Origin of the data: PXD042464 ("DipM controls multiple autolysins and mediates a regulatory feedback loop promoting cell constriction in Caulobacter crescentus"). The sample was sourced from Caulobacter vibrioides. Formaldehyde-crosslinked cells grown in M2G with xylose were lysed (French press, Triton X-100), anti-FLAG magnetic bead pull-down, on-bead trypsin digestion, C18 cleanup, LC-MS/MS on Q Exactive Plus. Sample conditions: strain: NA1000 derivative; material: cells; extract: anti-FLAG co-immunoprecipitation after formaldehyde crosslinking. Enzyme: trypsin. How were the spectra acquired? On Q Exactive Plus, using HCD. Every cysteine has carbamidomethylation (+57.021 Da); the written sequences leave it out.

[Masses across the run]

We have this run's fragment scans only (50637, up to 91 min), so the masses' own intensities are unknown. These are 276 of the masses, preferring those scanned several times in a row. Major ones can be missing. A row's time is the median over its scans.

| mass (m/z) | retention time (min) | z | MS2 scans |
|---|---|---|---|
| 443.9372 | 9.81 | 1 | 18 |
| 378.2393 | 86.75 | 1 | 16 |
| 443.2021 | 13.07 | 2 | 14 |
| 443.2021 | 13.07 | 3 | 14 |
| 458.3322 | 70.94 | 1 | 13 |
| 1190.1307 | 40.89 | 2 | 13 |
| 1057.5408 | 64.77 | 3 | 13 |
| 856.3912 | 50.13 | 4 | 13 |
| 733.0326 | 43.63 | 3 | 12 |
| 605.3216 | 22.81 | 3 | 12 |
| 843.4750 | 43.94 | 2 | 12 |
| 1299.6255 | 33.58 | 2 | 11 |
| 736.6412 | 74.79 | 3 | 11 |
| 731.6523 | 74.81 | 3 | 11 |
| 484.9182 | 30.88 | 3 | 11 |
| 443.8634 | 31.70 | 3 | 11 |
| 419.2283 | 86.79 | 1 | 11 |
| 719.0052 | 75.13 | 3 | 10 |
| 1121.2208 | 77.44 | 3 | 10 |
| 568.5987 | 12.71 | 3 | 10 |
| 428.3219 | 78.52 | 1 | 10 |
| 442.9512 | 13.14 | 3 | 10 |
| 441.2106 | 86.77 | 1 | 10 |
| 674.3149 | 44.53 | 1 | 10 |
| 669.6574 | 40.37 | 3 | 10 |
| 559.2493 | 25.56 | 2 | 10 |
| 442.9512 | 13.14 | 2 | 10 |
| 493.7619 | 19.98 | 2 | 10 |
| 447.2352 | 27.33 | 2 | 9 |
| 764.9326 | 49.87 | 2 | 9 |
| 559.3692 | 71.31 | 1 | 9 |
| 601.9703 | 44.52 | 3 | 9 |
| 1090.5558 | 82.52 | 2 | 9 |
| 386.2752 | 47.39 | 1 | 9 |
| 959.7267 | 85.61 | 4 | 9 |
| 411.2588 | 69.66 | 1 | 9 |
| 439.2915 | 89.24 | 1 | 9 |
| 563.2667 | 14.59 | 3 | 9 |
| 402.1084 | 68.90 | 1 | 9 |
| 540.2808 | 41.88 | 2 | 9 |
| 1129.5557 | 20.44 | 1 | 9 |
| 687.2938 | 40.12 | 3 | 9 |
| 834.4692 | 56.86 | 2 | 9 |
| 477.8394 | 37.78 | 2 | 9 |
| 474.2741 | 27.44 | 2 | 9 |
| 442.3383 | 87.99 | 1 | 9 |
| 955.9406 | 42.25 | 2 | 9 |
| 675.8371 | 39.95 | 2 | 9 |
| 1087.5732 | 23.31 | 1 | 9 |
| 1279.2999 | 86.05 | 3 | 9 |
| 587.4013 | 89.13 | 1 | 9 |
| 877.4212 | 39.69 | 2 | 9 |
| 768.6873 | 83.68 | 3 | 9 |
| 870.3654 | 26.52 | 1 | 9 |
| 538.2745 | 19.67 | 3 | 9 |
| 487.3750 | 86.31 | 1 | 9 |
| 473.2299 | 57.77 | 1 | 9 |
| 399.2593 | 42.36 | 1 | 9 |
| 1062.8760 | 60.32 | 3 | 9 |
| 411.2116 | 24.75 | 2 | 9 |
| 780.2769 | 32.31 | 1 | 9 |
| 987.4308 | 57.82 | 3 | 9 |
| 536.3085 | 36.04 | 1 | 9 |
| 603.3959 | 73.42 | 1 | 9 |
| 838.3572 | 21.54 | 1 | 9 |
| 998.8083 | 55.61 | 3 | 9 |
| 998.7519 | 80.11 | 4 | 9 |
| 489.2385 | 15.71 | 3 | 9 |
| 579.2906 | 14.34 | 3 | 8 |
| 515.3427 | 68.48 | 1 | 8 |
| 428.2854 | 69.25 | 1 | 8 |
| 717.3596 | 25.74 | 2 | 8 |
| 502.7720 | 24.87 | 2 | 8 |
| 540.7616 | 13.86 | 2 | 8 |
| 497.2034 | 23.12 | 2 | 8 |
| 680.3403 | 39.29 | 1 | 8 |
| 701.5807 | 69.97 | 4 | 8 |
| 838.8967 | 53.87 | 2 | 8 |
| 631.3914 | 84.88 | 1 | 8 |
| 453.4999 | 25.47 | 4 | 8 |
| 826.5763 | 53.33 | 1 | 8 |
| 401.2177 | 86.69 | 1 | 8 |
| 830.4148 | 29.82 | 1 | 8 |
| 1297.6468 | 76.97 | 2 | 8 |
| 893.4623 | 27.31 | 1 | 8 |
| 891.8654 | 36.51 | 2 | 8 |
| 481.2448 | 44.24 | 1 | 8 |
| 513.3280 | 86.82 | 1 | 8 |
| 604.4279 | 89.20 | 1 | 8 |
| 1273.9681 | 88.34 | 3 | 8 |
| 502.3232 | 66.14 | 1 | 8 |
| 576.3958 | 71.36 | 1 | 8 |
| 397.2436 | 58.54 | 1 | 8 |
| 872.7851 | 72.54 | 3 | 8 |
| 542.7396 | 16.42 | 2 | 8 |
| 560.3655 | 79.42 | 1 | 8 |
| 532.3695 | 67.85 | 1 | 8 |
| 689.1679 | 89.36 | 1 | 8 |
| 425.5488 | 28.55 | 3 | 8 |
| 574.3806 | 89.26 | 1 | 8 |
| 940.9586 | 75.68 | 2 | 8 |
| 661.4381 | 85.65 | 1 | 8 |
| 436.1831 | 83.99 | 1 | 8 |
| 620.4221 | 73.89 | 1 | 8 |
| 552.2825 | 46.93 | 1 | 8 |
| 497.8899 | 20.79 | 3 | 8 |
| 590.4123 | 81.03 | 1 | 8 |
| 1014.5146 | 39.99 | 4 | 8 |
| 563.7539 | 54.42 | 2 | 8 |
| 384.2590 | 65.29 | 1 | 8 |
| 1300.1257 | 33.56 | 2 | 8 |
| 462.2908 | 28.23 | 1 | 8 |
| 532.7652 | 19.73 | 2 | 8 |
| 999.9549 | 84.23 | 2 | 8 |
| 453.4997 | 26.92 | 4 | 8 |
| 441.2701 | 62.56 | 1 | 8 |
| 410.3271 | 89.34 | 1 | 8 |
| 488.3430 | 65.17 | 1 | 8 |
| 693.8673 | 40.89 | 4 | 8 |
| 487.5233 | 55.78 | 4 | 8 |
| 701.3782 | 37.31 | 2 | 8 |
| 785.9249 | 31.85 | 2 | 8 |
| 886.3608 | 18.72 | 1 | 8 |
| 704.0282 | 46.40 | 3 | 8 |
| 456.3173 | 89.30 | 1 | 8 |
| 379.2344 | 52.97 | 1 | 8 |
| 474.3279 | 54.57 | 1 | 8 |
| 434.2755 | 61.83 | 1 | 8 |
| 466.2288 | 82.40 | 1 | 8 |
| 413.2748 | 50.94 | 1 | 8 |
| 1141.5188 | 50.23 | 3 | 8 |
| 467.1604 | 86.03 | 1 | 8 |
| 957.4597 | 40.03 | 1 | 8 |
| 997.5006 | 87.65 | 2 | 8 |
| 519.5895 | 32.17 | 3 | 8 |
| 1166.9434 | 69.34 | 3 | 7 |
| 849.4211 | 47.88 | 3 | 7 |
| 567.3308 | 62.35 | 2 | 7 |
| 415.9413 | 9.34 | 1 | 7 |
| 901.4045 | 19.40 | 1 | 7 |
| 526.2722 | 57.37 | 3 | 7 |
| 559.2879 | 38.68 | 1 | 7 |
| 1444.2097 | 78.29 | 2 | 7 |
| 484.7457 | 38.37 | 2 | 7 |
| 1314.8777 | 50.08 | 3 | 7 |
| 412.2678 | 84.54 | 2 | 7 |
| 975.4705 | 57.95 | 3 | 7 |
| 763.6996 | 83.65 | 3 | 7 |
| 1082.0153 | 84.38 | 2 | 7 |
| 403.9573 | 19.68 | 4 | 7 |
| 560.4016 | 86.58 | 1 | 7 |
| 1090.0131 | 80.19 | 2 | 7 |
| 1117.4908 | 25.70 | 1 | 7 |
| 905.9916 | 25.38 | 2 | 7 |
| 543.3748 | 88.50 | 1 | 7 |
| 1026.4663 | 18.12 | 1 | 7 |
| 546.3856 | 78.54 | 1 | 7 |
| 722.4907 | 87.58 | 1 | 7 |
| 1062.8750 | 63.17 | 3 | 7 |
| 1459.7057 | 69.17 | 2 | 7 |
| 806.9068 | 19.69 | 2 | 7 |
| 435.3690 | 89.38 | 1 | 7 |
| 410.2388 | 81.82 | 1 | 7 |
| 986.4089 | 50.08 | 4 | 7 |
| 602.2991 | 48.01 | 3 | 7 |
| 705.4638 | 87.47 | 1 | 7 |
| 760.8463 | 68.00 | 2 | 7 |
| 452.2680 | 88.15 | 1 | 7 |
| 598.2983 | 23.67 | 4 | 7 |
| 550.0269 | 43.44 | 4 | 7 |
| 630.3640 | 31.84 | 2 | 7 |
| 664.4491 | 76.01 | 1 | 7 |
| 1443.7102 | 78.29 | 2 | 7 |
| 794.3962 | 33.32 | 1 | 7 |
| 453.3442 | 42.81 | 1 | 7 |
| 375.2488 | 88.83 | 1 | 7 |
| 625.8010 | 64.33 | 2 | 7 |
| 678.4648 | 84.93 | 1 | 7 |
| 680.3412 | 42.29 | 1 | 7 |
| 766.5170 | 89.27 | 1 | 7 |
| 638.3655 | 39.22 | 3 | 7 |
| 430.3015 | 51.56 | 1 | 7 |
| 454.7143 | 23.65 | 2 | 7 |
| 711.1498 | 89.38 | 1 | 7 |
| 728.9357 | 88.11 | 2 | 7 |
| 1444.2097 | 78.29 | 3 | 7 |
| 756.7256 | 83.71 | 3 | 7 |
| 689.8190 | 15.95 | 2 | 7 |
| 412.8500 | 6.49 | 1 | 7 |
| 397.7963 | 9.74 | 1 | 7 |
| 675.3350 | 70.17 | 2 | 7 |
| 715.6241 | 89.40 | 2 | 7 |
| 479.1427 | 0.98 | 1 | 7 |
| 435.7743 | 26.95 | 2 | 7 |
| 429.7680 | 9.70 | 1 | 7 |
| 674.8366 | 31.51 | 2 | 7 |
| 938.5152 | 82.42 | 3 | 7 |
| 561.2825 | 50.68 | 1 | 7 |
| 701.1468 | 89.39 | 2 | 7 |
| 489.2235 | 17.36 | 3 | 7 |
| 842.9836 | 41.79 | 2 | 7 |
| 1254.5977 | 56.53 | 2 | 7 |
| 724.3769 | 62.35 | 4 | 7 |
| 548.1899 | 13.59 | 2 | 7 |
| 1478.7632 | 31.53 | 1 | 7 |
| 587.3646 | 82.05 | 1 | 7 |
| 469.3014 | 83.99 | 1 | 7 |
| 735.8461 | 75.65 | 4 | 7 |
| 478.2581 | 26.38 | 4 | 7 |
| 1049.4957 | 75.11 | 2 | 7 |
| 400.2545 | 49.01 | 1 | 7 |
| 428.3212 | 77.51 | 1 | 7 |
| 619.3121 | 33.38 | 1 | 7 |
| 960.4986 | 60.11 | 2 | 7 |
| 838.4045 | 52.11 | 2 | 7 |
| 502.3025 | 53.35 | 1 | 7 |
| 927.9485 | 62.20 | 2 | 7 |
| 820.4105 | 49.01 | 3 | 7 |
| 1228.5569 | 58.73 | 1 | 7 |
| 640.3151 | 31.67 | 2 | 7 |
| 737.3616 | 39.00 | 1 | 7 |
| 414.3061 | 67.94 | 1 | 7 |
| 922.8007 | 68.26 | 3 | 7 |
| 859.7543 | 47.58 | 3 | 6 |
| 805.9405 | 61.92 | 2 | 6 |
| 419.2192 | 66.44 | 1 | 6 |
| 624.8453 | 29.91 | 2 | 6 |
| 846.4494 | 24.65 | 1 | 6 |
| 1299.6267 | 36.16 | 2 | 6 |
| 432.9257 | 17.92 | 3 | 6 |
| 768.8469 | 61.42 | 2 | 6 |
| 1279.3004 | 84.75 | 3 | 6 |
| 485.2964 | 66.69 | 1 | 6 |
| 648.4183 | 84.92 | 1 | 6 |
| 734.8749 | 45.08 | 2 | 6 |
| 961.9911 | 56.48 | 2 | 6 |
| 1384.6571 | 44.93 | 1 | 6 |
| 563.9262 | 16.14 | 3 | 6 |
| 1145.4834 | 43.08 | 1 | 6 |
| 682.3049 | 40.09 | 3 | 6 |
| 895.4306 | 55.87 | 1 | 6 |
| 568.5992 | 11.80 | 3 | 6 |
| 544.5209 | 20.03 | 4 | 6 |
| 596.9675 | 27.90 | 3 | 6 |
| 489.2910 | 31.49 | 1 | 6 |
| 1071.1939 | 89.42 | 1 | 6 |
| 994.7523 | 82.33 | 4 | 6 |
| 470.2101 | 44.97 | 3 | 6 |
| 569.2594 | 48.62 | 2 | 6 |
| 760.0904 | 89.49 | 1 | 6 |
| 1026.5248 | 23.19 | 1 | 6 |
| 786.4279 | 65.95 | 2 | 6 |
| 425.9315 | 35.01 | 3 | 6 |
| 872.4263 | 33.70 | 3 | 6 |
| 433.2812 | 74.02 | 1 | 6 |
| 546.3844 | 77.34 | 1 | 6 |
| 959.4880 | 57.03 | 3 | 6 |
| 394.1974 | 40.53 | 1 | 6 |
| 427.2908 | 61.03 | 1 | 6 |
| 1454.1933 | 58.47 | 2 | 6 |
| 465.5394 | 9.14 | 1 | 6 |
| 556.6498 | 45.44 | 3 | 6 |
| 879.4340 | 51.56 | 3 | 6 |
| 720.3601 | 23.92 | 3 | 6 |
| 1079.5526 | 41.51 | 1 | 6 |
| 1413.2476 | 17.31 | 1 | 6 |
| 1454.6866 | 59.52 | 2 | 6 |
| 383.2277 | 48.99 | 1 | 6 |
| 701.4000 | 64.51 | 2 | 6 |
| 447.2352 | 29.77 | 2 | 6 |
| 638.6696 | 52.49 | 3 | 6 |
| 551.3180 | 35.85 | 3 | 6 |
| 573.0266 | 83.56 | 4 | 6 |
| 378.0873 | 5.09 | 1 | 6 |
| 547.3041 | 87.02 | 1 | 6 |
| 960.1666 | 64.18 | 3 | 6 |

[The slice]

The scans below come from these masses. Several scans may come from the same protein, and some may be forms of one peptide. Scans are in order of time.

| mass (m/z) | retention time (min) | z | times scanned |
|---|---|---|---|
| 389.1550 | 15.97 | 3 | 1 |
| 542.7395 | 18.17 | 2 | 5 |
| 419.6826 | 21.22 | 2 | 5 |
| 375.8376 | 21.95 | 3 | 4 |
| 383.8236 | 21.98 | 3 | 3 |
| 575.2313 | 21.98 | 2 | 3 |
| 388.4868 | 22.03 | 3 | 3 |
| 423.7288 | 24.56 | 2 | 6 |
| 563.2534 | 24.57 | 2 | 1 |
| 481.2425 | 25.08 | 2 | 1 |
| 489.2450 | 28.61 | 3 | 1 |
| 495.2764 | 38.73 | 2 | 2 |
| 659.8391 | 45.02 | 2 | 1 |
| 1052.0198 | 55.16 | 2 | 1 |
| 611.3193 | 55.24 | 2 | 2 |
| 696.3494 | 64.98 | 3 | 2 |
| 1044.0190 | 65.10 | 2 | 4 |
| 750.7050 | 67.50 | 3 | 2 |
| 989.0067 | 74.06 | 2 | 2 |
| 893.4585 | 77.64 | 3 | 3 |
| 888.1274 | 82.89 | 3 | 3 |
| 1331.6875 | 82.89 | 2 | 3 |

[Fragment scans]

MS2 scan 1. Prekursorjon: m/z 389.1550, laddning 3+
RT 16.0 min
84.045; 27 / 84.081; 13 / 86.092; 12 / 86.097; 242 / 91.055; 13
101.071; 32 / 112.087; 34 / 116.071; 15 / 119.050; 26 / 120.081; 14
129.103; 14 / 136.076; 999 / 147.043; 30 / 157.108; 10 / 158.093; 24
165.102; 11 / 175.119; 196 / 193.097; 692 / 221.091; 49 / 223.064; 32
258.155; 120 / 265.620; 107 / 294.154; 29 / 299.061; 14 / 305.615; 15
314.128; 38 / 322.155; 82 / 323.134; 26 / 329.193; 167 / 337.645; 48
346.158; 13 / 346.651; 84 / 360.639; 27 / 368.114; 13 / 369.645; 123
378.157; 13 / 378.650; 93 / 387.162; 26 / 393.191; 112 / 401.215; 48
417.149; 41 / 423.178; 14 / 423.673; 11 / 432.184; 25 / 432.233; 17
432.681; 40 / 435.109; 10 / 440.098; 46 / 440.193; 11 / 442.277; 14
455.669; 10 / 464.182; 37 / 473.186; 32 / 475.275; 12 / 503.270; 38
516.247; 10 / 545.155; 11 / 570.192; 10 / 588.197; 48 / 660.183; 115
Top candidate: GYGDQDLAM[+15.9949]R + an aluminium ion in place of three protons (+23.958 Da) (site open)
Confidence in the match: fairly confident, 90%
Protein: Soluble lytic murein transglycosylase SdpA (sdpA, A0A0H3C7P1)
Annotation:
175.119,y1
322.155,y2
393.191,y3
323.134,y5^2+
387.162,y6^2+
473.186,y8^2+
221.091,b2
660.183,b6
157.108,y1-H2O
158.093,y1-NH3
258.155,y2-CH4SO
329.193,y3-CH4SO
442.277,y4-CH4SO
314.128,y5-H2O^2+
378.157,y6-H2O^2+
378.650,y6-NH3^2+
464.182,y8-H2O^2+
193.097,a2
440.098,internal GDQD[+23.9581]
84.045,immonium Q-NH3
86.097,immonium L/I
101.071,immonium Q
112.087,immonium R-NH3
136.076,immonium Y

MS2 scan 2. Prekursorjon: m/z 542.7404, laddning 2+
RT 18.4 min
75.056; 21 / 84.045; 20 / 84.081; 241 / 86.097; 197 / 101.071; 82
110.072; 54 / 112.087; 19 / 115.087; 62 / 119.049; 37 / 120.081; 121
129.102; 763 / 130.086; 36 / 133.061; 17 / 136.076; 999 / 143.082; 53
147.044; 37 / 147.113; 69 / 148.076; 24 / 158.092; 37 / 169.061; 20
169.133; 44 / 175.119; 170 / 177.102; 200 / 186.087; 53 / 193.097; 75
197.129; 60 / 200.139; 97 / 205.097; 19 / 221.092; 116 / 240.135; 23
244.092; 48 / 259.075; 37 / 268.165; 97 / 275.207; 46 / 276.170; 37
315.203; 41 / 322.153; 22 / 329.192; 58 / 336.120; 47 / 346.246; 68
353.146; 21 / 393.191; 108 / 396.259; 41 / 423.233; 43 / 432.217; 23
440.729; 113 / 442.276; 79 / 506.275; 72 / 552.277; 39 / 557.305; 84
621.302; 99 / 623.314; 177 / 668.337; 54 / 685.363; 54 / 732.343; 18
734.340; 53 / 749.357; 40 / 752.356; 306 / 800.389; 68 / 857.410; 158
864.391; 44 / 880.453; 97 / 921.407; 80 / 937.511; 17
Against scan 1, the neutral mass is about 80.98 Da lighter. Recurring here: that scan's y1, y2 and y3.
Top candidate: YGDQDLAM[+15.9949]R
Confidence in the match: confident, 99%
Protein: Soluble lytic murein transglycosylase SdpA (sdpA, A0A0H3C7P1)
Annotation:
175.119,y1
322.153,y2
393.191,y3
506.275,y4
621.302,y5
749.357,y6
864.391,y7
921.407,y8
221.092,b2
336.120,b3
158.092,y1-NH3
329.192,y3-CH4SO
442.276,y4-CH4SO
557.305,y5-CH4SO
685.363,y6-CH4SO
800.389,y7-CH4SO
857.410,y8-CH4SO
193.097,a2
84.045,immonium Q-NH3
86.097,immonium L/I
101.071,immonium Q
112.087,immonium R-NH3
136.076,immonium Y

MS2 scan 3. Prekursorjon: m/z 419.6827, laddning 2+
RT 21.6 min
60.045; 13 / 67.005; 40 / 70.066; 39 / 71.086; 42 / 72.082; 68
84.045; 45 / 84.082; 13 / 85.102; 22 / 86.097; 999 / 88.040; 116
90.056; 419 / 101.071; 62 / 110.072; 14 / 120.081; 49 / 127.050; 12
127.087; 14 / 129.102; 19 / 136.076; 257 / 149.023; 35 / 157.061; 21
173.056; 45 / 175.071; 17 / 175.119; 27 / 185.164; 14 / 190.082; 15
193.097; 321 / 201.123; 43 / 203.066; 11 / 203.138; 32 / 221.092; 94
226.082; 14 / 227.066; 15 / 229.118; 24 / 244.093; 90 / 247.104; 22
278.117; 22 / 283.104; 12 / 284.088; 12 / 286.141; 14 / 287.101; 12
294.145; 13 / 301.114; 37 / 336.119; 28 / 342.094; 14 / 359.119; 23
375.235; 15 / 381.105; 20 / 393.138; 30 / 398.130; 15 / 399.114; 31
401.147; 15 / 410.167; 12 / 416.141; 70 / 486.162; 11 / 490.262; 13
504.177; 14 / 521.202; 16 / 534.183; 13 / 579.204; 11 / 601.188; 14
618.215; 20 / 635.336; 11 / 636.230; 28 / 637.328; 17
Top candidate: GYGDQDLA
Confidence in the match: fairly confident, 95%
Protein: Soluble lytic murein transglycosylase SdpA (sdpA, A0A0H3C7P1)
Annotation:
90.056,y1
203.138,y2
221.092,b2
278.117,b3
393.138,b4
521.202,b5
636.230,b6
504.177,b5-NH3
618.215,b6-H2O
193.097,a2
173.056,internal GD
201.123,internal DL-CO
229.118,internal DL
244.093,internal DQ
301.114,internal GDQ
336.119,internal YGD
359.119,internal DQD
416.141,internal GDQD
84.045,immonium Q-NH3
86.097,immonium L/I
88.040,immonium D
101.071,immonium Q
136.076,immonium Y

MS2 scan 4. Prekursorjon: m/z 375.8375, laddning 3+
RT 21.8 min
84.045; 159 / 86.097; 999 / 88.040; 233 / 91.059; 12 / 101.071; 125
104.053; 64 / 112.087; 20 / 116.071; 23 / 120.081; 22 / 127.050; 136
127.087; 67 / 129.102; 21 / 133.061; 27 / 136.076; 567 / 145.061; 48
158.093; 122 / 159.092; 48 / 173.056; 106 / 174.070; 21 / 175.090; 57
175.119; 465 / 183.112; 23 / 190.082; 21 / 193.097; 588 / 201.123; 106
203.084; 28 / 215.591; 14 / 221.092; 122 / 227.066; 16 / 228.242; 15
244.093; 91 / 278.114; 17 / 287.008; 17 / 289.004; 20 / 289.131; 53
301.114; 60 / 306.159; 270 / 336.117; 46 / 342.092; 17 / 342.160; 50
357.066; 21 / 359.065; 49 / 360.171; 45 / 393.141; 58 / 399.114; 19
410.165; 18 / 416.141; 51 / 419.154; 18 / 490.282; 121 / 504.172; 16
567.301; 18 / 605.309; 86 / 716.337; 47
Against scan 3, the neutral mass is about 287.14 Da heavier. Recurring here: scan 3's b2, b3 and b4. Shifted by that mass: scan 3's y2 to 490.282 (y4 here).
Top candidate: GYGDQDLAMR
Confidence in the match: confident, 99%
Protein: Soluble lytic murein transglycosylase SdpA (sdpA, A0A0H3C7P1)
Annotation:
175.119,y1
306.159,y2
490.282,y4
605.309,y5
221.092,b2
278.114,b3
393.141,b4
158.093,y1-NH3
289.131,y2-NH3
360.171,y3-NH3
716.337,y6-NH3
203.084,b2-H2O
504.172,b5-NH3
193.097,a2
145.061,internal GD-CO
173.056,internal GD
244.093,internal DQ
301.114,internal GDQ
336.117,internal YGD
416.141,internal GDQD
84.045,immonium Q-NH3
86.097,immonium L/I
88.040,immonium D
101.071,immonium Q
104.053,immonium M
112.087,immonium R-NH3
136.076,immonium Y

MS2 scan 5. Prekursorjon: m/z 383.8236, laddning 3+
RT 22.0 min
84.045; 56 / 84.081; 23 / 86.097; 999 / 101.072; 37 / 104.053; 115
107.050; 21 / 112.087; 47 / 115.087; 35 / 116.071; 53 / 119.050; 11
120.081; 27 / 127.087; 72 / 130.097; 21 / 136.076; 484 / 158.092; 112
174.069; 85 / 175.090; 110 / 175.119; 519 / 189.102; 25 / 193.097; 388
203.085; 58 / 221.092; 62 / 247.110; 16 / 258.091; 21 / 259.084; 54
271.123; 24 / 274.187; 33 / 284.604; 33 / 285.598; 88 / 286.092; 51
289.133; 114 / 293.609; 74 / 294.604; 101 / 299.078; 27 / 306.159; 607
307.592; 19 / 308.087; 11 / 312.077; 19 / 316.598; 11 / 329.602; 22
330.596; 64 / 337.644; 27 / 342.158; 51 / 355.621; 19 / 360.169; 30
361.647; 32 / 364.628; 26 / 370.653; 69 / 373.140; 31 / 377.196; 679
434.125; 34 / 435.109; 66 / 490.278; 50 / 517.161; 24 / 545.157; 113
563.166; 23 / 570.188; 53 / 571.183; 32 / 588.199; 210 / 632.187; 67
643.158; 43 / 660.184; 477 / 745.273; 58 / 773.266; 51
Compared with scan 1, the neutral mass is about 15.99 Da lighter. Recurring here: that scan's b2, b6 and y1. Shifted by that mass: scan 1's y2 to 306.159, y3 to 377.196.
Top candidate: GYGDQDLAMR plus an aluminium ion in place of three protons (+23.958 Da), site not determined
Confidence in the match: fairly confident, 90%
Protein: Soluble lytic murein transglycosylase SdpA (sdpA, A0A0H3C7P1)
Annotation:
175.119,y1
306.159,y2
377.196,y3
189.102,y3^2+
490.278,y4
221.092,b2
545.157,b5
660.184,b6
773.266,b7
158.092,y1-NH3
289.133,y2-NH3
360.169,y3-NH3
643.158,b6-NH3
193.097,a2
517.161,a5
632.187,a6
745.273,a7
175.090,internal AM-CO
203.085,internal AM
84.045,immonium Q-NH3
86.097,immonium L/I
101.072,immonium Q
104.053,immonium M
112.087,immonium R-NH3
136.076,immonium Y

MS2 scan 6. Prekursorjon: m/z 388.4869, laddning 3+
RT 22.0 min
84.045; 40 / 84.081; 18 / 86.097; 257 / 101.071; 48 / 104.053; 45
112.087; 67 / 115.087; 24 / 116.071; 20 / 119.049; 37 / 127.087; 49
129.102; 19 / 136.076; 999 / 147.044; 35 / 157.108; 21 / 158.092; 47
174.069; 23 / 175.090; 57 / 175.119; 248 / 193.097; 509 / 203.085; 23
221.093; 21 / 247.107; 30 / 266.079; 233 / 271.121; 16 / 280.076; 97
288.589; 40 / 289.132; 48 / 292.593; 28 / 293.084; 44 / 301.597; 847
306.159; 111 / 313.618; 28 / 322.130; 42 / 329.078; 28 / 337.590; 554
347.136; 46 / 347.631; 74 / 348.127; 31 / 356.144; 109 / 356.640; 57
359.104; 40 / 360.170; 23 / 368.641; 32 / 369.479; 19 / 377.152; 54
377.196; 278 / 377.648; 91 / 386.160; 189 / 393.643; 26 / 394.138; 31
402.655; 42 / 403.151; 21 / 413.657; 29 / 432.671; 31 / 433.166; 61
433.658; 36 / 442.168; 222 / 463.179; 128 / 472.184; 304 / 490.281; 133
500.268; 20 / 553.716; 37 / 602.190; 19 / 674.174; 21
Relative to scan 4, this peptide measures about 37.95 Da heavier. The peaks in common include scan 4's b2, y1, y2 and y4.
Top candidate: GYGDQDLAMR and a calcium ion in place of two protons (+37.947 Da), position not fixed by the fragments
Confidence in the match: fairly confident, 90%
Protein: Soluble lytic murein transglycosylase SdpA (sdpA, A0A0H3C7P1)
Annotation:
175.119,y1
306.159,y2
377.196,y3
490.281,y4
322.130,y5^2+
386.160,y6^2+
472.184,y8^2+
553.716,y9^2+
369.479,y9^3+
221.093,b2
674.174,b6
157.108,y1-H2O
158.092,y1-NH3
289.132,y2-NH3
360.170,y3-NH3
313.618,y5-NH3^2+
377.152,y6-H2O^2+
377.648,y6-NH3^2+
463.179,y8-H2O^2+
193.097,a2
175.090,internal AM-CO
203.085,internal AM
84.045,immonium Q-NH3
86.097,immonium L/I
101.071,immonium Q
104.053,immonium M
112.087,immonium R-NH3
136.076,immonium Y

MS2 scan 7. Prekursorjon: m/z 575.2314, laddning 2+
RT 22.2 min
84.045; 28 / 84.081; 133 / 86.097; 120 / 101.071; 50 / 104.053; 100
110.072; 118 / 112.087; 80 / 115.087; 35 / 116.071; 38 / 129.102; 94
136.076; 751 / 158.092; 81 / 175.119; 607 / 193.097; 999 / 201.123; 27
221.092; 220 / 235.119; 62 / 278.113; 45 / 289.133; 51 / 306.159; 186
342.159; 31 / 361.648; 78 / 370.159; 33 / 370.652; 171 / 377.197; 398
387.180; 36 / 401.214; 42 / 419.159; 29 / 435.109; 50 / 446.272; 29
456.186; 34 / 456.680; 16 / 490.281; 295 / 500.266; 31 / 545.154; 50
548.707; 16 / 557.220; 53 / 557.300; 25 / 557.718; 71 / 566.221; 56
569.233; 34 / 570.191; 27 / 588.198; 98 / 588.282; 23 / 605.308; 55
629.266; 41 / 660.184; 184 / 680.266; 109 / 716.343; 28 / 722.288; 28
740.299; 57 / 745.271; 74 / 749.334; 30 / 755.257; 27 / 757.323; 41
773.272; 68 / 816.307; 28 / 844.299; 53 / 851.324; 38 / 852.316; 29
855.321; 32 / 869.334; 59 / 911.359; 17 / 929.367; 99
Same neutral mass as scan 5, at another charge and at about the same time. A modification may sit on another residue here, which would move the fragments between the two sites. Shared peaks include that scan's b2, b6, b7, y1, y2, y3 and y4.
Top candidate: GYGDQDLAMR, carrying an aluminium ion in place of three protons (+23.958 Da) at an undetermined site
Confidence in the match: fairly confident, 90%
Protein: Soluble lytic murein transglycosylase SdpA (sdpA, A0A0H3C7P1)
Annotation:
175.119,y1
306.159,y2
377.197,y3
490.281,y4
629.266,y5
757.323,y6
929.367,y8
221.092,b2
278.113,b3
660.184,b6
773.272,b7
844.299,b8
158.092,y1-NH3
289.133,y2-NH3
740.299,y6-NH3
370.159,y6-H2O^2+
370.652,y6-NH3^2+
855.321,y7-NH3
911.359,y8-H2O
456.186,y8-H2O^2+
456.680,y8-NH3^2+
755.257,b7-H2O
193.097,a2
745.271,a7
816.307,a8
566.221,precursor-H2O^2+
84.045,immonium Q-NH3
86.097,immonium L/I
101.071,immonium Q
104.053,immonium M
112.087,immonium R-NH3
136.076,immonium Y

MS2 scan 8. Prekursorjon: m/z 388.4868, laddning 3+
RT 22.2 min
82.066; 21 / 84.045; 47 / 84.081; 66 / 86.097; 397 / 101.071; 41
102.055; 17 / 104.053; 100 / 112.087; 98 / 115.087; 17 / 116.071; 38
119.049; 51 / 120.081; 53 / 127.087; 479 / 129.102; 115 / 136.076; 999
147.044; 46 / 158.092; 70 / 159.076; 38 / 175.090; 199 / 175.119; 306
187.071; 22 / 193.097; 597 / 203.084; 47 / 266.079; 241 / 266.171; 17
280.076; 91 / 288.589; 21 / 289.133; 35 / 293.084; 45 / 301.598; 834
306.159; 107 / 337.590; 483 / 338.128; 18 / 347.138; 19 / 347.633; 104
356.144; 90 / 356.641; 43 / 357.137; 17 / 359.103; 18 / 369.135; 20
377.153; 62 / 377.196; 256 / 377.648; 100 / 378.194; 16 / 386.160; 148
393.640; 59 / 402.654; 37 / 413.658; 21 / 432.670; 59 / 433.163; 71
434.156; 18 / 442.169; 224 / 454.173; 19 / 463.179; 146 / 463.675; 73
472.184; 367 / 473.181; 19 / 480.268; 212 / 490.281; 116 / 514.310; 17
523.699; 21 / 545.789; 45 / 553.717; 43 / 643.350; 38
Same precursor as scan 6 and at about the same time. Shared peaks include scan 6's y1, y2, y3, y4, y6^2+, y8^2+ and y9^2+.
Top candidate: GYGDQDLAMR with a calcium ion in place of two protons (+37.947 Da); the site is not settled
Confidence in the match: fairly confident, 90%
Protein: Soluble lytic murein transglycosylase SdpA (sdpA, A0A0H3C7P1)
Annotation:
175.119,y1
306.159,y2
377.196,y3
490.281,y4
386.160,y6^2+
472.184,y8^2+
553.717,y9^2+
158.092,y1-NH3
289.133,y2-NH3
377.153,y6-H2O^2+
377.648,y6-NH3^2+
463.179,y8-H2O^2+
463.675,y8-NH3^2+
203.084,b2-H2O
193.097,a2
84.045,immonium Q-NH3
86.097,immonium L/I
101.071,immonium Q
104.053,immonium M
112.087,immonium R-NH3
136.076,immonium Y

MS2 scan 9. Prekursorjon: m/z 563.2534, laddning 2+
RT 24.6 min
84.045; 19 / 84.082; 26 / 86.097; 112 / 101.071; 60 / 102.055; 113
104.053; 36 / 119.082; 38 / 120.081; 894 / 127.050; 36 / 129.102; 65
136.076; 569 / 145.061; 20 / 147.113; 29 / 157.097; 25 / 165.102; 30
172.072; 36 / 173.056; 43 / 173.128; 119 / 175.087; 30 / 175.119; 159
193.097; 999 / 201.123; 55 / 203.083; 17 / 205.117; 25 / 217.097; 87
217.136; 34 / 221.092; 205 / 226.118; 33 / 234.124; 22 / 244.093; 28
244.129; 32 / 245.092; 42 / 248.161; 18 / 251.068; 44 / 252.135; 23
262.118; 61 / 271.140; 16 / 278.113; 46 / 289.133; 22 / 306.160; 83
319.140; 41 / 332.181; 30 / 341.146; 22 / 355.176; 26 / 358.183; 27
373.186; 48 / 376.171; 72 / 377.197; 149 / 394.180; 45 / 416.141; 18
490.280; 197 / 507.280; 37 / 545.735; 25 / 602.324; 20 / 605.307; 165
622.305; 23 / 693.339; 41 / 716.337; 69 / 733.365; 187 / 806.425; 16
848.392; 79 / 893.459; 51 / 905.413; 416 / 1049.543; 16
The same neutral mass as scan 4, at another charge, but 3 min later. Shared peaks include that scan's b2, b3, y1, y2, y4 and y5.
Top candidate: GYGDQDLAMR
Confidence in the match: confident, 99%
Protein: Soluble lytic murein transglycosylase SdpA (sdpA, A0A0H3C7P1)
Annotation:
175.119,y1
306.160,y2
377.197,y3
490.280,y4
605.307,y5
733.365,y6
848.392,y7
905.413,y8
221.092,b2
278.113,b3
289.133,y2-NH3
716.337,y6-NH3
358.183,y6-H2O^2+
203.083,b2-H2O
193.097,a2
145.061,internal GD-CO
173.056,internal GD
244.093,internal DQ
416.141,internal GDQD
84.045,immonium Q-NH3
86.097,immonium L/I
101.071,immonium Q
104.053,immonium M
136.076,immonium Y

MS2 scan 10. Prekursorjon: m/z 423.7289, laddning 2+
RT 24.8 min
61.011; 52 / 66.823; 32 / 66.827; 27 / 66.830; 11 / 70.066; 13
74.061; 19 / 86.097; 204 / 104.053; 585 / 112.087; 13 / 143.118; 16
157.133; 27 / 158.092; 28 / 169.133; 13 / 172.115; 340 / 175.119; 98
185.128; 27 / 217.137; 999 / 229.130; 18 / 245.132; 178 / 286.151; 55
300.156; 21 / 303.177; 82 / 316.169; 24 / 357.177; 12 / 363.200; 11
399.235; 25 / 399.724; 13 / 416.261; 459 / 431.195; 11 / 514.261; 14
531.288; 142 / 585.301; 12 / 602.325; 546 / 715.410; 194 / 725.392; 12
Top candidate: MLADIGAR
Confidence in the match: confident, 99%
Protein: Soluble lytic murein transglycosylase SdpA (sdpA, A0A0H3C7P1)
Annotation:
175.119,y1
303.177,y3
416.261,y4
531.288,y5
602.325,y6
715.410,y7
245.132,b2
316.169,b3
431.195,b4
158.092,y1-NH3
229.130,y2-NH3
286.151,y3-NH3
399.235,y4-NH3
514.261,y5-NH3
585.301,y6-NH3
217.137,a2
157.133,internal LA-CO
185.128,internal LA
300.156,internal LAD
357.177,internal ADIG
86.097,immonium L/I
104.053,immonium M
112.087,immonium R-NH3

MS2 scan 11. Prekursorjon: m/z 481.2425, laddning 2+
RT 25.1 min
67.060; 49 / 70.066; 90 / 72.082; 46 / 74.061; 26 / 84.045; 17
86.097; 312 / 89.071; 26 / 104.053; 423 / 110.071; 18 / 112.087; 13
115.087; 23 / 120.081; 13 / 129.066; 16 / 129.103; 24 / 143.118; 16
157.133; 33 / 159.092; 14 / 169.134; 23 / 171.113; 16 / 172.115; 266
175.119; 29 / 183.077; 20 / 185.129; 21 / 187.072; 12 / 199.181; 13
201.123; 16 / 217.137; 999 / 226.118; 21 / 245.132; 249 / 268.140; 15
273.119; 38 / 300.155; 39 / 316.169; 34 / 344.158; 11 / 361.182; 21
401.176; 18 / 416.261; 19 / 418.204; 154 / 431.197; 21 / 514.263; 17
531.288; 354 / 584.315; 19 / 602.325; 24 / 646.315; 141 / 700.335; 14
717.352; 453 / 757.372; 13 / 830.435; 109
Against scan 10, the neutral mass is about 115.03 Da heavier. The peaks in common include that scan's b2, b3 and b4. Shifted by that mass: scan 10's y3 to 418.204 (y4 here), y4 to 531.288 (y5 here), y5 to 646.315 (y6 here), y6 to 717.352 (y7 here), y7 to 830.435 (y8 here).
Top candidate: MLADIGARD
Confidence in the match: confident, 99%
Protein: Soluble lytic murein transglycosylase SdpA (sdpA, A0A0H3C7P1)
Annotation:
361.182,y3
418.204,y4
531.288,y5
646.315,y6
717.352,y7
830.435,y8
245.132,b2
316.169,b3
431.197,b4
273.119,y2-NH3
344.158,y3-NH3
401.176,y4-NH3
514.263,y5-NH3
217.137,a2
129.066,internal GA
143.118,internal IG-CO
157.133,internal LA-CO
171.113,internal IG
185.129,internal LA
187.072,internal AD
300.155,internal LAD
86.097,immonium L/I
104.053,immonium M
112.087,immonium R-NH3

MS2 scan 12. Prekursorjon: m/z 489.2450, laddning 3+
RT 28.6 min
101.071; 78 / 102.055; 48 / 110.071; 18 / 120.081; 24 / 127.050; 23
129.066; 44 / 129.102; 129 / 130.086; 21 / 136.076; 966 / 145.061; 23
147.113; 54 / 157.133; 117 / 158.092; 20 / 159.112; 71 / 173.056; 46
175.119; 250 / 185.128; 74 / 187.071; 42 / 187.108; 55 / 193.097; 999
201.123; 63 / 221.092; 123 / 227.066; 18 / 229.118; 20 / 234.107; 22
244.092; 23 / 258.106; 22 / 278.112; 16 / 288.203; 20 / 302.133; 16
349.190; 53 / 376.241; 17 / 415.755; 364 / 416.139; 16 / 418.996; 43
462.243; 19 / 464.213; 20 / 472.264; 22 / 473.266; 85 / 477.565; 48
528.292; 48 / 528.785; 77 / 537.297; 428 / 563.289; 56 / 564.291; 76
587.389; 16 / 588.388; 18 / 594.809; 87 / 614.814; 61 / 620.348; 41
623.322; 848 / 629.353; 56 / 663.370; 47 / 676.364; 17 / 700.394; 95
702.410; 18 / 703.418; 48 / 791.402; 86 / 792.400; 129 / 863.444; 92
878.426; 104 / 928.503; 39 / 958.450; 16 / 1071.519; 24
Relative to scan 9, the neutral mass is about 340.22 Da heavier. The peaks in common include that scan's b2, b3 and y1.
Top candidate: GYGDQDLAMRAIR
Confidence in the match: confident, 99%
Protein: Soluble lytic murein transglycosylase SdpA (sdpA, A0A0H3C7P1)
Annotation:
175.119,y1
288.203,y2
415.755,y7^2+
473.266,y8^2+
537.297,y9^2+
594.809,y10^2+
623.322,y11^2+
221.092,b2
278.112,b3
158.092,y1-NH3
629.353,y5-NH3
700.394,y6-NH3
928.503,y8-NH3
528.292,y9-H2O^2+
528.785,y9-NH3^2+
614.814,y11-NH3^2+
193.097,a2
145.061,internal GD-CO
157.133,internal LA-CO
173.056,internal GD
185.128,internal LA
201.123,internal DL-CO
229.118,internal DL
244.092,internal DQ
416.139,internal GDQD
101.071,immonium Q
136.076,immonium Y

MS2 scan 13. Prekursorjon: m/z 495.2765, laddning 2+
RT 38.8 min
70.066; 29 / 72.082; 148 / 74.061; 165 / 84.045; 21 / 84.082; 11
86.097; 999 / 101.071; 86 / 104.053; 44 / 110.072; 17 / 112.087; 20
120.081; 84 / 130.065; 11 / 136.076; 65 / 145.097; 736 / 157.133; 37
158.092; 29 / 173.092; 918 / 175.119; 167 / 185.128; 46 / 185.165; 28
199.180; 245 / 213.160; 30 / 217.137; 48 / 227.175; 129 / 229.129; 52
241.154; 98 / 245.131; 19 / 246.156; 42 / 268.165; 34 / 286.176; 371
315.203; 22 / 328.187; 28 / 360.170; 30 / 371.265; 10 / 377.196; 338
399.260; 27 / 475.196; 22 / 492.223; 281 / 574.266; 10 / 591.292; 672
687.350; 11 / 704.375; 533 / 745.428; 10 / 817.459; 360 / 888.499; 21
Top candidate: TALLVDMAR
Confidence in the match: confident, 99%
Protein: Soluble lytic murein transglycosylase SdpA (sdpA, A0A0H3C7P1)
Annotation:
175.119,y1
246.156,y2
377.196,y3
492.223,y4
591.292,y5
704.375,y6
817.459,y7
888.499,y8
173.092,b2
286.176,b3
399.260,b4
158.092,y1-NH3
229.129,y2-NH3
360.170,y3-NH3
475.196,y4-NH3
574.266,y5-NH3
687.350,y6-NH3
268.165,b3-H2O
74.061,a1
145.097,a2
371.265,a4
157.133,internal AL-CO
185.128,internal AL
185.165,internal LV-CO
199.180,internal LL-CO
213.160,internal LV
227.175,internal LL
328.187,internal LVD
72.082,immonium V
86.097,immonium L/I
104.053,immonium M
112.087,immonium R-NH3

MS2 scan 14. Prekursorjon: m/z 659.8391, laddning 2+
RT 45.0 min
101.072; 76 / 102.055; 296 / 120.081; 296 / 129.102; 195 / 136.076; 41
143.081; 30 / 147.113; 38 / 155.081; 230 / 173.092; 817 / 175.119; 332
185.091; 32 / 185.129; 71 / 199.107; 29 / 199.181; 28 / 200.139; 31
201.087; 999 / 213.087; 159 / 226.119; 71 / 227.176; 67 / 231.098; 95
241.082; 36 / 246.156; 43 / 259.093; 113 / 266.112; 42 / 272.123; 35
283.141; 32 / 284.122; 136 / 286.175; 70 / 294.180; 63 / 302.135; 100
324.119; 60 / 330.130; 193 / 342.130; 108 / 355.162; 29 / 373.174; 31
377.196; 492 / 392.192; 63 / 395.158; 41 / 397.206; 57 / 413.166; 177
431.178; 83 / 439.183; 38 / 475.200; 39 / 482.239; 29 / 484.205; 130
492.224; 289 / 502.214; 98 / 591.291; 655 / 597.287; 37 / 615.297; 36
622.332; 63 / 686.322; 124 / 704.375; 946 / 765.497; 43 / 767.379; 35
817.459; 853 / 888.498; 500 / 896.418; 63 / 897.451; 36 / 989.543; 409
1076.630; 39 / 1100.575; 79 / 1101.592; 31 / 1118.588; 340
Compared with scan 13, the neutral mass is about 329.13 Da heavier. Recurring here: scan 13's y1, y2, y3, y4, y5, y6, y7 and y8. Moved by the same mass: that scan's b2 to 502.214 (b5 here), b3 to 615.297 (b6 here).
Top candidate: AEETALLVDMAR
Confidence in the match: confident, 99%
Protein: Soluble lytic murein transglycosylase SdpA (sdpA, A0A0H3C7P1)
Annotation:
175.119,y1
246.156,y2
377.196,y3
492.224,y4
591.291,y5
704.375,y6
817.459,y7
888.498,y8
989.543,y9
1118.588,y10
201.087,b2
330.130,b3
431.178,b4
502.214,b5
615.297,b6
475.200,y4-NH3
1100.575,y10-H2O
413.166,b4-H2O
484.205,b5-H2O
597.287,b6-H2O
173.092,a2
302.135,a3
185.129,internal AL
199.181,internal LL-CO
213.087,internal ET-H2O
227.176,internal LL
231.098,internal ET
241.082,internal EE-H2O
259.093,internal EE
286.175,internal TAL
102.055,immonium E

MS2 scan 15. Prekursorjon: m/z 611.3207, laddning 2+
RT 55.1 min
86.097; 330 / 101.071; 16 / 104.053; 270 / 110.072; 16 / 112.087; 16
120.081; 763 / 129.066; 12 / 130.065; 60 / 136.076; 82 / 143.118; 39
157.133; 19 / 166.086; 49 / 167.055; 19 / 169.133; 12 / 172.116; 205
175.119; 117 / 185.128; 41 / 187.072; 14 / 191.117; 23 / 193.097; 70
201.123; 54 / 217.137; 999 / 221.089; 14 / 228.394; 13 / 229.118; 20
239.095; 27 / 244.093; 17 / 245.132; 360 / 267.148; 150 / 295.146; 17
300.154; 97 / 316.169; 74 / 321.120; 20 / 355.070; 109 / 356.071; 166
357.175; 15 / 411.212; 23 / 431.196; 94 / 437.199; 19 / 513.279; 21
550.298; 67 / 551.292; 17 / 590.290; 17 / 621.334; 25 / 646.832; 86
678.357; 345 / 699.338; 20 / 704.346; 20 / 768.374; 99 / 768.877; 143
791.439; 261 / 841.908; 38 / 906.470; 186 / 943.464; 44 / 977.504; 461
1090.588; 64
Relative to scan 11, this peptide measures about 260.16 Da heavier. Recurring here: that scan's b2, b3 and b4. Shifted by that mass: that scan's y3 to 621.334 (y5 here), y4 to 678.357 (y6 here), y5 to 791.439 (y7 here), y6 to 906.470 (y8 here), y7 to 977.504 (y9 here).
Top candidate: MLADIGARDLF
Confidence in the match: confident, 99%
Protein: Soluble lytic murein transglycosylase SdpA (sdpA, A0A0H3C7P1)
Annotation:
166.086,y1
550.298,y4
621.334,y5
678.357,y6
791.439,y7
906.470,y8
977.504,y9
1090.588,y10
245.132,b2
316.169,b3
431.196,b4
943.464,b9
217.137,a2
101.071,internal GA-CO
129.066,internal GA
157.133,internal LA-CO
185.128,internal LA
187.072,internal AD
201.123,internal DI-CO
229.118,internal DI
300.154,internal LAD
357.175,internal ADIG
86.097,immonium L/I
104.053,immonium M
112.087,immonium R-NH3
120.081,immonium F

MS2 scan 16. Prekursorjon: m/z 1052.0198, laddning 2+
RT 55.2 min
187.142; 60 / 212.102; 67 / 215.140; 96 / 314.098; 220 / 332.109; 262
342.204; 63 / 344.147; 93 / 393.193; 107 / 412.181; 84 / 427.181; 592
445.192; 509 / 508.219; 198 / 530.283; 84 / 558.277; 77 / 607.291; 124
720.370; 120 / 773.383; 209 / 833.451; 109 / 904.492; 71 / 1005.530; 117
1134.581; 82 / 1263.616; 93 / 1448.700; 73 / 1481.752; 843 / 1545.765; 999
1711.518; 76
Top candidate: IDDTLPNAEETALLVDM[+15.9949]AR
Confidence in the match: confident, 99%
Protein: Soluble lytic murein transglycosylase SdpA (sdpA, A0A0H3C7P1)
Annotation:
393.193,y3
508.219,y4
607.291,y5
720.370,y6
833.451,y7
904.492,y8
1005.530,y9
1134.581,y10
1263.616,y11
1448.700,y13
1545.765,y14
773.383,y14^2+
344.147,b3
445.192,b4
558.277,b5
1481.752,y14-CH4SO
427.181,b4-H2O
530.283,a5
212.102,internal PN
215.140,internal TL
314.098,internal DDT-H2O
332.109,internal DDT
412.181,internal PNAE

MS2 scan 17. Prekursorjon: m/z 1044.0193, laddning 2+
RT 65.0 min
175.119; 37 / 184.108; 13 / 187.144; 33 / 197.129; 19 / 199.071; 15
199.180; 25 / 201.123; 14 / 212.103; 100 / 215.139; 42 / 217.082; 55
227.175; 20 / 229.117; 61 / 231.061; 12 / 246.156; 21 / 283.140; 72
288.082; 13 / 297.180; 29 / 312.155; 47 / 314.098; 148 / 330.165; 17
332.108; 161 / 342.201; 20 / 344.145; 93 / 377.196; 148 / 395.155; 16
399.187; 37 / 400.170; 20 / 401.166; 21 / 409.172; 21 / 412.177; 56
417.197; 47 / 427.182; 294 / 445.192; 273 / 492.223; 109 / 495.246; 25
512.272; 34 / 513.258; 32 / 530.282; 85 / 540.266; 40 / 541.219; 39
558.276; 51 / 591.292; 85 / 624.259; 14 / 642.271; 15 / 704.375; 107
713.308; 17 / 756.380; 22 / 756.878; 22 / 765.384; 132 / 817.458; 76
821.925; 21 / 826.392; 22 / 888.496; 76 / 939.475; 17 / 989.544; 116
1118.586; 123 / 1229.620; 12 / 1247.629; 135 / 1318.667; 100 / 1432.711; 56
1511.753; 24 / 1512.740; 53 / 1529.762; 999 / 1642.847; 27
Relative to scan 16, this peptide measures about 16.00 Da lighter. Shared peaks include that scan's b3, b4 and b5. Moved by the same mass: that scan's y3 to 377.196, y4 to 492.223, y5 to 591.292, y6 to 704.375, y7 to 817.458.
Top candidate: IDDTLPNAEETALLVDMAR
Confidence in the match: confident, 99%
Protein: Soluble lytic murein transglycosylase SdpA (sdpA, A0A0H3C7P1)
Annotation:
175.119,y1
246.156,y2
377.196,y3
492.223,y4
591.292,y5
704.375,y6
817.458,y7
888.496,y8
989.544,y9
1118.586,y10
1247.629,y11
1318.667,y12
1432.711,y13
1529.762,y14
765.384,y14^2+
1642.847,y15
821.925,y15^2+
229.117,b2
344.145,b3
445.192,b4
558.276,b5
1229.620,y11-H2O
1511.753,y14-H2O
1512.740,y14-NH3
756.380,y14-H2O^2+
756.878,y14-NH3^2+
427.182,b4-H2O
540.266,b5-H2O
201.123,a2
417.197,a4
530.282,a5
184.108,internal PN-CO
187.144,internal TL-CO
197.129,internal TL-H2O
199.071,internal DT-H2O
199.180,internal LL-CO
212.103,internal PN
215.139,internal TL
217.082,internal DT
227.175,internal LL
231.061,internal DD
283.140,internal PNA
312.155,internal DTL-H2O
314.098,internal DDT-H2O
330.165,internal DTL
332.108,internal DDT
642.271,internal PNAEET

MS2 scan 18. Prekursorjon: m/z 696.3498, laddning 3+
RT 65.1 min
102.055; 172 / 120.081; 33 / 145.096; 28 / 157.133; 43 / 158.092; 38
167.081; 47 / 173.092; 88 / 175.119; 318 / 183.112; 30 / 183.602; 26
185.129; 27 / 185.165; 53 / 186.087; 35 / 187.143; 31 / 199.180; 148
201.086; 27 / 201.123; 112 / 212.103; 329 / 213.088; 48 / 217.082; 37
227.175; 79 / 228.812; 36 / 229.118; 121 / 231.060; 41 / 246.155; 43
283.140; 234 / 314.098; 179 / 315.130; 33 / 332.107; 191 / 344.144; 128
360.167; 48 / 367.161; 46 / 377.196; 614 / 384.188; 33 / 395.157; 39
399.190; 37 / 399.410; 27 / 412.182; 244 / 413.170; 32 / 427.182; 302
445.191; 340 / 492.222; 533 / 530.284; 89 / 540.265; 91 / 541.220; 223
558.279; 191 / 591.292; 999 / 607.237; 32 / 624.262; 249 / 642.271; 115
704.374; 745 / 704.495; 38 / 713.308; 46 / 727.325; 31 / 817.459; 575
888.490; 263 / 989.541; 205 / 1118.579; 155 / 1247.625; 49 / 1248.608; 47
The same neutral mass as scan 17, at another charge and at about the same time. Shared peaks include that scan's y4, y5, y6, y7, y8, y9, y10 and y11.
Top candidate: IDDTLPNAEETALLVDMAR
Confidence in the match: confident, 99%
Protein: Soluble lytic murein transglycosylase SdpA (sdpA, A0A0H3C7P1)
Annotation:
175.119,y1
246.155,y2
377.196,y3
492.222,y4
591.292,y5
704.374,y6
817.459,y7
888.490,y8
989.541,y9
1118.579,y10
1247.625,y11
229.118,b2
344.144,b3
445.191,b4
558.279,b5
158.092,y1-NH3
360.167,y3-NH3
427.182,b4-H2O
540.265,b5-H2O
201.123,a2
530.284,a5
145.096,internal TA-CO
157.133,internal AL-CO
173.092,internal TA
185.129,internal AL
186.087,internal NA
199.180,internal LL-CO
201.086,internal AE
212.103,internal PN
217.082,internal DT
227.175,internal LL
231.060,internal DD
283.140,internal PNA
314.098,internal DDT-H2O
315.130,internal NAE
332.107,internal DDT
412.182,internal PNAE
541.220,internal PNAEE
642.271,internal PNAEET
102.055,immonium E

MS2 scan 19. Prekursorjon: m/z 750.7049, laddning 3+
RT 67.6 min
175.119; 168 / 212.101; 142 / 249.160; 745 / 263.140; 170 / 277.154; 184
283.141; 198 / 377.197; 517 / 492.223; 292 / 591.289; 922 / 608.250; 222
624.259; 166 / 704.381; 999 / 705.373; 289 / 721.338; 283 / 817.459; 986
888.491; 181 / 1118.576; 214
Compared with scan 18, this peptide measures about 163.07 Da heavier. The peaks in common include that scan's y1, y3, y4, y5, y6, y7, y8 and y10. Shifted by that mass: that scan's b4 to 608.250 (b5 here), b5 to 721.338 (b6 here).
Top candidate: YIDDTLPNAEETALLVDMAR
Confidence in the match: confident, 99%
Protein: Soluble lytic murein transglycosylase SdpA (sdpA, A0A0H3C7P1)
Annotation:
175.119,y1
377.197,y3
492.223,y4
591.289,y5
704.381,y6
817.459,y7
888.491,y8
1118.576,y10
277.154,b2
608.250,b5
721.338,b6
249.160,a2
212.101,internal PN
283.141,internal PNA

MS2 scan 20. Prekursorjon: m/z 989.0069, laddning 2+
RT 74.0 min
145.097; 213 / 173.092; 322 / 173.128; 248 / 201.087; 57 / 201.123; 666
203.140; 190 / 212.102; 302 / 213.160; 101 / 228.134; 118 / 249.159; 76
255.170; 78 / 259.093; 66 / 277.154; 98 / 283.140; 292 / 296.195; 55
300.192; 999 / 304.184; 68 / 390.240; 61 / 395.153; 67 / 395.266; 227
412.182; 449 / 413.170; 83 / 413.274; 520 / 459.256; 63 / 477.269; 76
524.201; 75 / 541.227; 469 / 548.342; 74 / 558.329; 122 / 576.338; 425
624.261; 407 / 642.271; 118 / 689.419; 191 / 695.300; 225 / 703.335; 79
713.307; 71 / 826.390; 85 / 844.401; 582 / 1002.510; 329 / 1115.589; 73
Top candidate: SLVLYIDDTLPNAEETAL
Confidence in the match: fairly confident, 90%
Protein: Soluble lytic murein transglycosylase SdpA (sdpA, A0A0H3C7P1)
Annotation:
203.140,y2
304.184,y3
844.401,y8
201.123,b2
300.192,b3
413.274,b4
576.338,b5
689.419,b6
826.390,y8-H2O
395.266,b4-H2O
558.329,b5-H2O
1002.510,b9-H2O
1115.589,b10-H2O
173.128,a2
548.342,a5
145.097,internal TA-CO
173.092,internal TA
201.087,internal AE
212.102,internal PN
213.160,internal LV
249.159,internal LY-CO
259.093,internal EE
277.154,internal LY
283.140,internal PNA
390.240,internal LYI
412.182,internal PNAE
541.227,internal PNAEE
642.271,internal PNAEET

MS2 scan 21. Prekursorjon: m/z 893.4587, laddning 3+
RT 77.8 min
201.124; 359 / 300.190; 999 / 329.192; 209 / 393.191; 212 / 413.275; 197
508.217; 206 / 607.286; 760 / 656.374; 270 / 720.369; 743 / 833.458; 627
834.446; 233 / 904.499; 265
Relative to scan 16, the neutral mass is about 575.33 Da heavier. The peaks in common include scan 16's y3, y4, y5, y6, y7 and y8.
Top candidate: SLVLYIDDTLPNAEETALLVDM[+15.9949]AR
Confidence in the match: fairly confident, 90%
Protein: Soluble lytic murein transglycosylase SdpA (sdpA, A0A0H3C7P1)
Annotation:
393.191,y3
508.217,y4
607.286,y5
720.369,y6
833.458,y7
904.499,y8
201.124,b2
300.190,b3
413.275,b4
329.192,y3-CH4SO
656.374,y6-CH4SO

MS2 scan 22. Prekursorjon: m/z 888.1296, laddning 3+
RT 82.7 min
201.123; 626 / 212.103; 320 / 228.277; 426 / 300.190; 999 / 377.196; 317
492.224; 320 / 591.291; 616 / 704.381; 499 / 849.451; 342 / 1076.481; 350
Compared with scan 21, the neutral mass is about 15.99 Da lighter. Recurring here: that scan's b2 and b3. Moved by the same mass: scan 21's y3 to 377.196, y4 to 492.224, y5 to 591.291, y6 to 704.381.
Top candidate: SLVLYIDDTLPNAEETALLVDMAR
Confidence in the match: fairly confident, 90%
Protein: Soluble lytic murein transglycosylase SdpA (sdpA, A0A0H3C7P1)
Annotation:
377.196,y3
492.224,y4
591.291,y5
704.381,y6
201.123,b2
300.190,b3
212.103,internal PN

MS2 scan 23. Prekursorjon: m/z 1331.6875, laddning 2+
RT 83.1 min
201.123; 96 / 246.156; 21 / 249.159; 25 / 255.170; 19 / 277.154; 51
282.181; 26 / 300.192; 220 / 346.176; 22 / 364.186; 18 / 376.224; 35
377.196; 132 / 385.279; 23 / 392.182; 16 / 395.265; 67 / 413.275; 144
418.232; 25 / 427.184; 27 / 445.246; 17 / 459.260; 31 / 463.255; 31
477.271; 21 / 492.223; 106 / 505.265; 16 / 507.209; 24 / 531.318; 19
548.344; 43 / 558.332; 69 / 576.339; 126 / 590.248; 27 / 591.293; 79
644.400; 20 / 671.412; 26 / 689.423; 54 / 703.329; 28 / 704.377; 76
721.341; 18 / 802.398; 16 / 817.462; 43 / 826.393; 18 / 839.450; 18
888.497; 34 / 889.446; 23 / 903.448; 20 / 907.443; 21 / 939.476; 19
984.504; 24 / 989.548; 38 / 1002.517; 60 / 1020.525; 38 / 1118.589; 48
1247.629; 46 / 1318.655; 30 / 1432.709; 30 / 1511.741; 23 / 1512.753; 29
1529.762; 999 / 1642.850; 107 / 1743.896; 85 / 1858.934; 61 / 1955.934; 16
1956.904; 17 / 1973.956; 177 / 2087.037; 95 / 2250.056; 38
Same neutral mass as scan 22, in a different charge state and at about the same time. Recurring here: scan 22's b2, b3, y3, y4, y5 and y6.
Top candidate: SLVLYIDDTLPNAEETALLVDMAR
Confidence in the match: confident, 99%
Protein: Soluble lytic murein transglycosylase SdpA (sdpA, A0A0H3C7P1)
Annotation:
246.156,y2
377.196,y3
492.223,y4
591.293,y5
704.377,y6
817.462,y7
888.497,y8
989.548,y9
1118.589,y10
1247.629,y11
1318.655,y12
1432.709,y13
1529.762,y14
1642.850,y15
1743.896,y16
1858.934,y17
1973.956,y18
2087.037,y19
201.123,b2
300.192,b3
413.275,b4
576.339,b5
689.423,b6
1020.525,b9
1511.741,y14-H2O
1955.934,y18-H2O
282.181,b3-H2O
395.265,b4-H2O
558.332,b5-H2O
671.412,b6-H2O
1002.517,b9-H2O
385.279,a4
548.344,a5
249.159,internal LY-CO
277.154,internal LY
376.224,internal VLY
392.182,internal YID
505.265,internal LYID
507.209,internal YIDD
1512.753,y14-H2O isotope

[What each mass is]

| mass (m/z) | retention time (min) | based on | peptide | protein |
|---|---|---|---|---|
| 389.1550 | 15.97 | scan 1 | GYGDQDLAM[+15.9949]R with an aluminium ion in place of three protons (+23.958 Da); the site is not settled | sdpA |
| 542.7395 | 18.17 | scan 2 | YGDQDLAM[+15.9949]R | sdpA |
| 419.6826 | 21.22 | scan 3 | GYGDQDLA | sdpA |
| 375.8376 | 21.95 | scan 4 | GYGDQDLAMR | sdpA |
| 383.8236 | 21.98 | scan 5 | GYGDQDLAMR plus an aluminium ion in place of three protons (+23.958 Da), site not determined | sdpA |
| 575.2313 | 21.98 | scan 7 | GYGDQDLAMR and an aluminium ion in place of three protons (+23.958 Da), position not fixed by the fragments | sdpA |
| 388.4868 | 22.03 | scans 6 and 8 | GYGDQDLAMR + a calcium ion in place of two protons (+37.947 Da) (site open) | sdpA |
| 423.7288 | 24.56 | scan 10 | MLADIGAR | sdpA |
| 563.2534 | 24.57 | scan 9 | GYGDQDLAMR | sdpA |
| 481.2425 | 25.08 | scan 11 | MLADIGARD | sdpA |
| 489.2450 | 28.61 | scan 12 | GYGDQDLAMRAIR | sdpA |
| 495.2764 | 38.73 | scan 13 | TALLVDMAR | sdpA |
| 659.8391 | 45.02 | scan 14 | AEETALLVDMAR | sdpA |
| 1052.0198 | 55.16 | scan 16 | IDDTLPNAEETALLVDM[+15.9949]AR | sdpA |
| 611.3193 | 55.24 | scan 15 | MLADIGARDLF | sdpA |
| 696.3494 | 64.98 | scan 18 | IDDTLPNAEETALLVDMAR | sdpA |
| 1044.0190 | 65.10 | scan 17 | IDDTLPNAEETALLVDMAR | sdpA |
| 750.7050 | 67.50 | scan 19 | YIDDTLPNAEETALLVDMAR | sdpA |
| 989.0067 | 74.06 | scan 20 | SLVLYIDDTLPNAEETAL | sdpA |
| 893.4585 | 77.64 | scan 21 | SLVLYIDDTLPNAEETALLVDM[+15.9949]AR | sdpA |
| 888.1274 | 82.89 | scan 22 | SLVLYIDDTLPNAEETALLVDMAR | sdpA |
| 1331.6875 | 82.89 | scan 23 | SLVLYIDDTLPNAEETALLVDMAR | sdpA |

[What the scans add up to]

- Scans 1, 2, 3, 4, 5, 6, 7, 8, 9, 10, 11, 12, 13, 14, 15, 16, 17, 18, 19, 20, 21, 22 and 23: 13 peptides of Soluble lytic murein transglycosylase SdpA (sdpA, A0A0H3C7P1). These scans cover residues 451-461 and 463-499 of its 699 residues.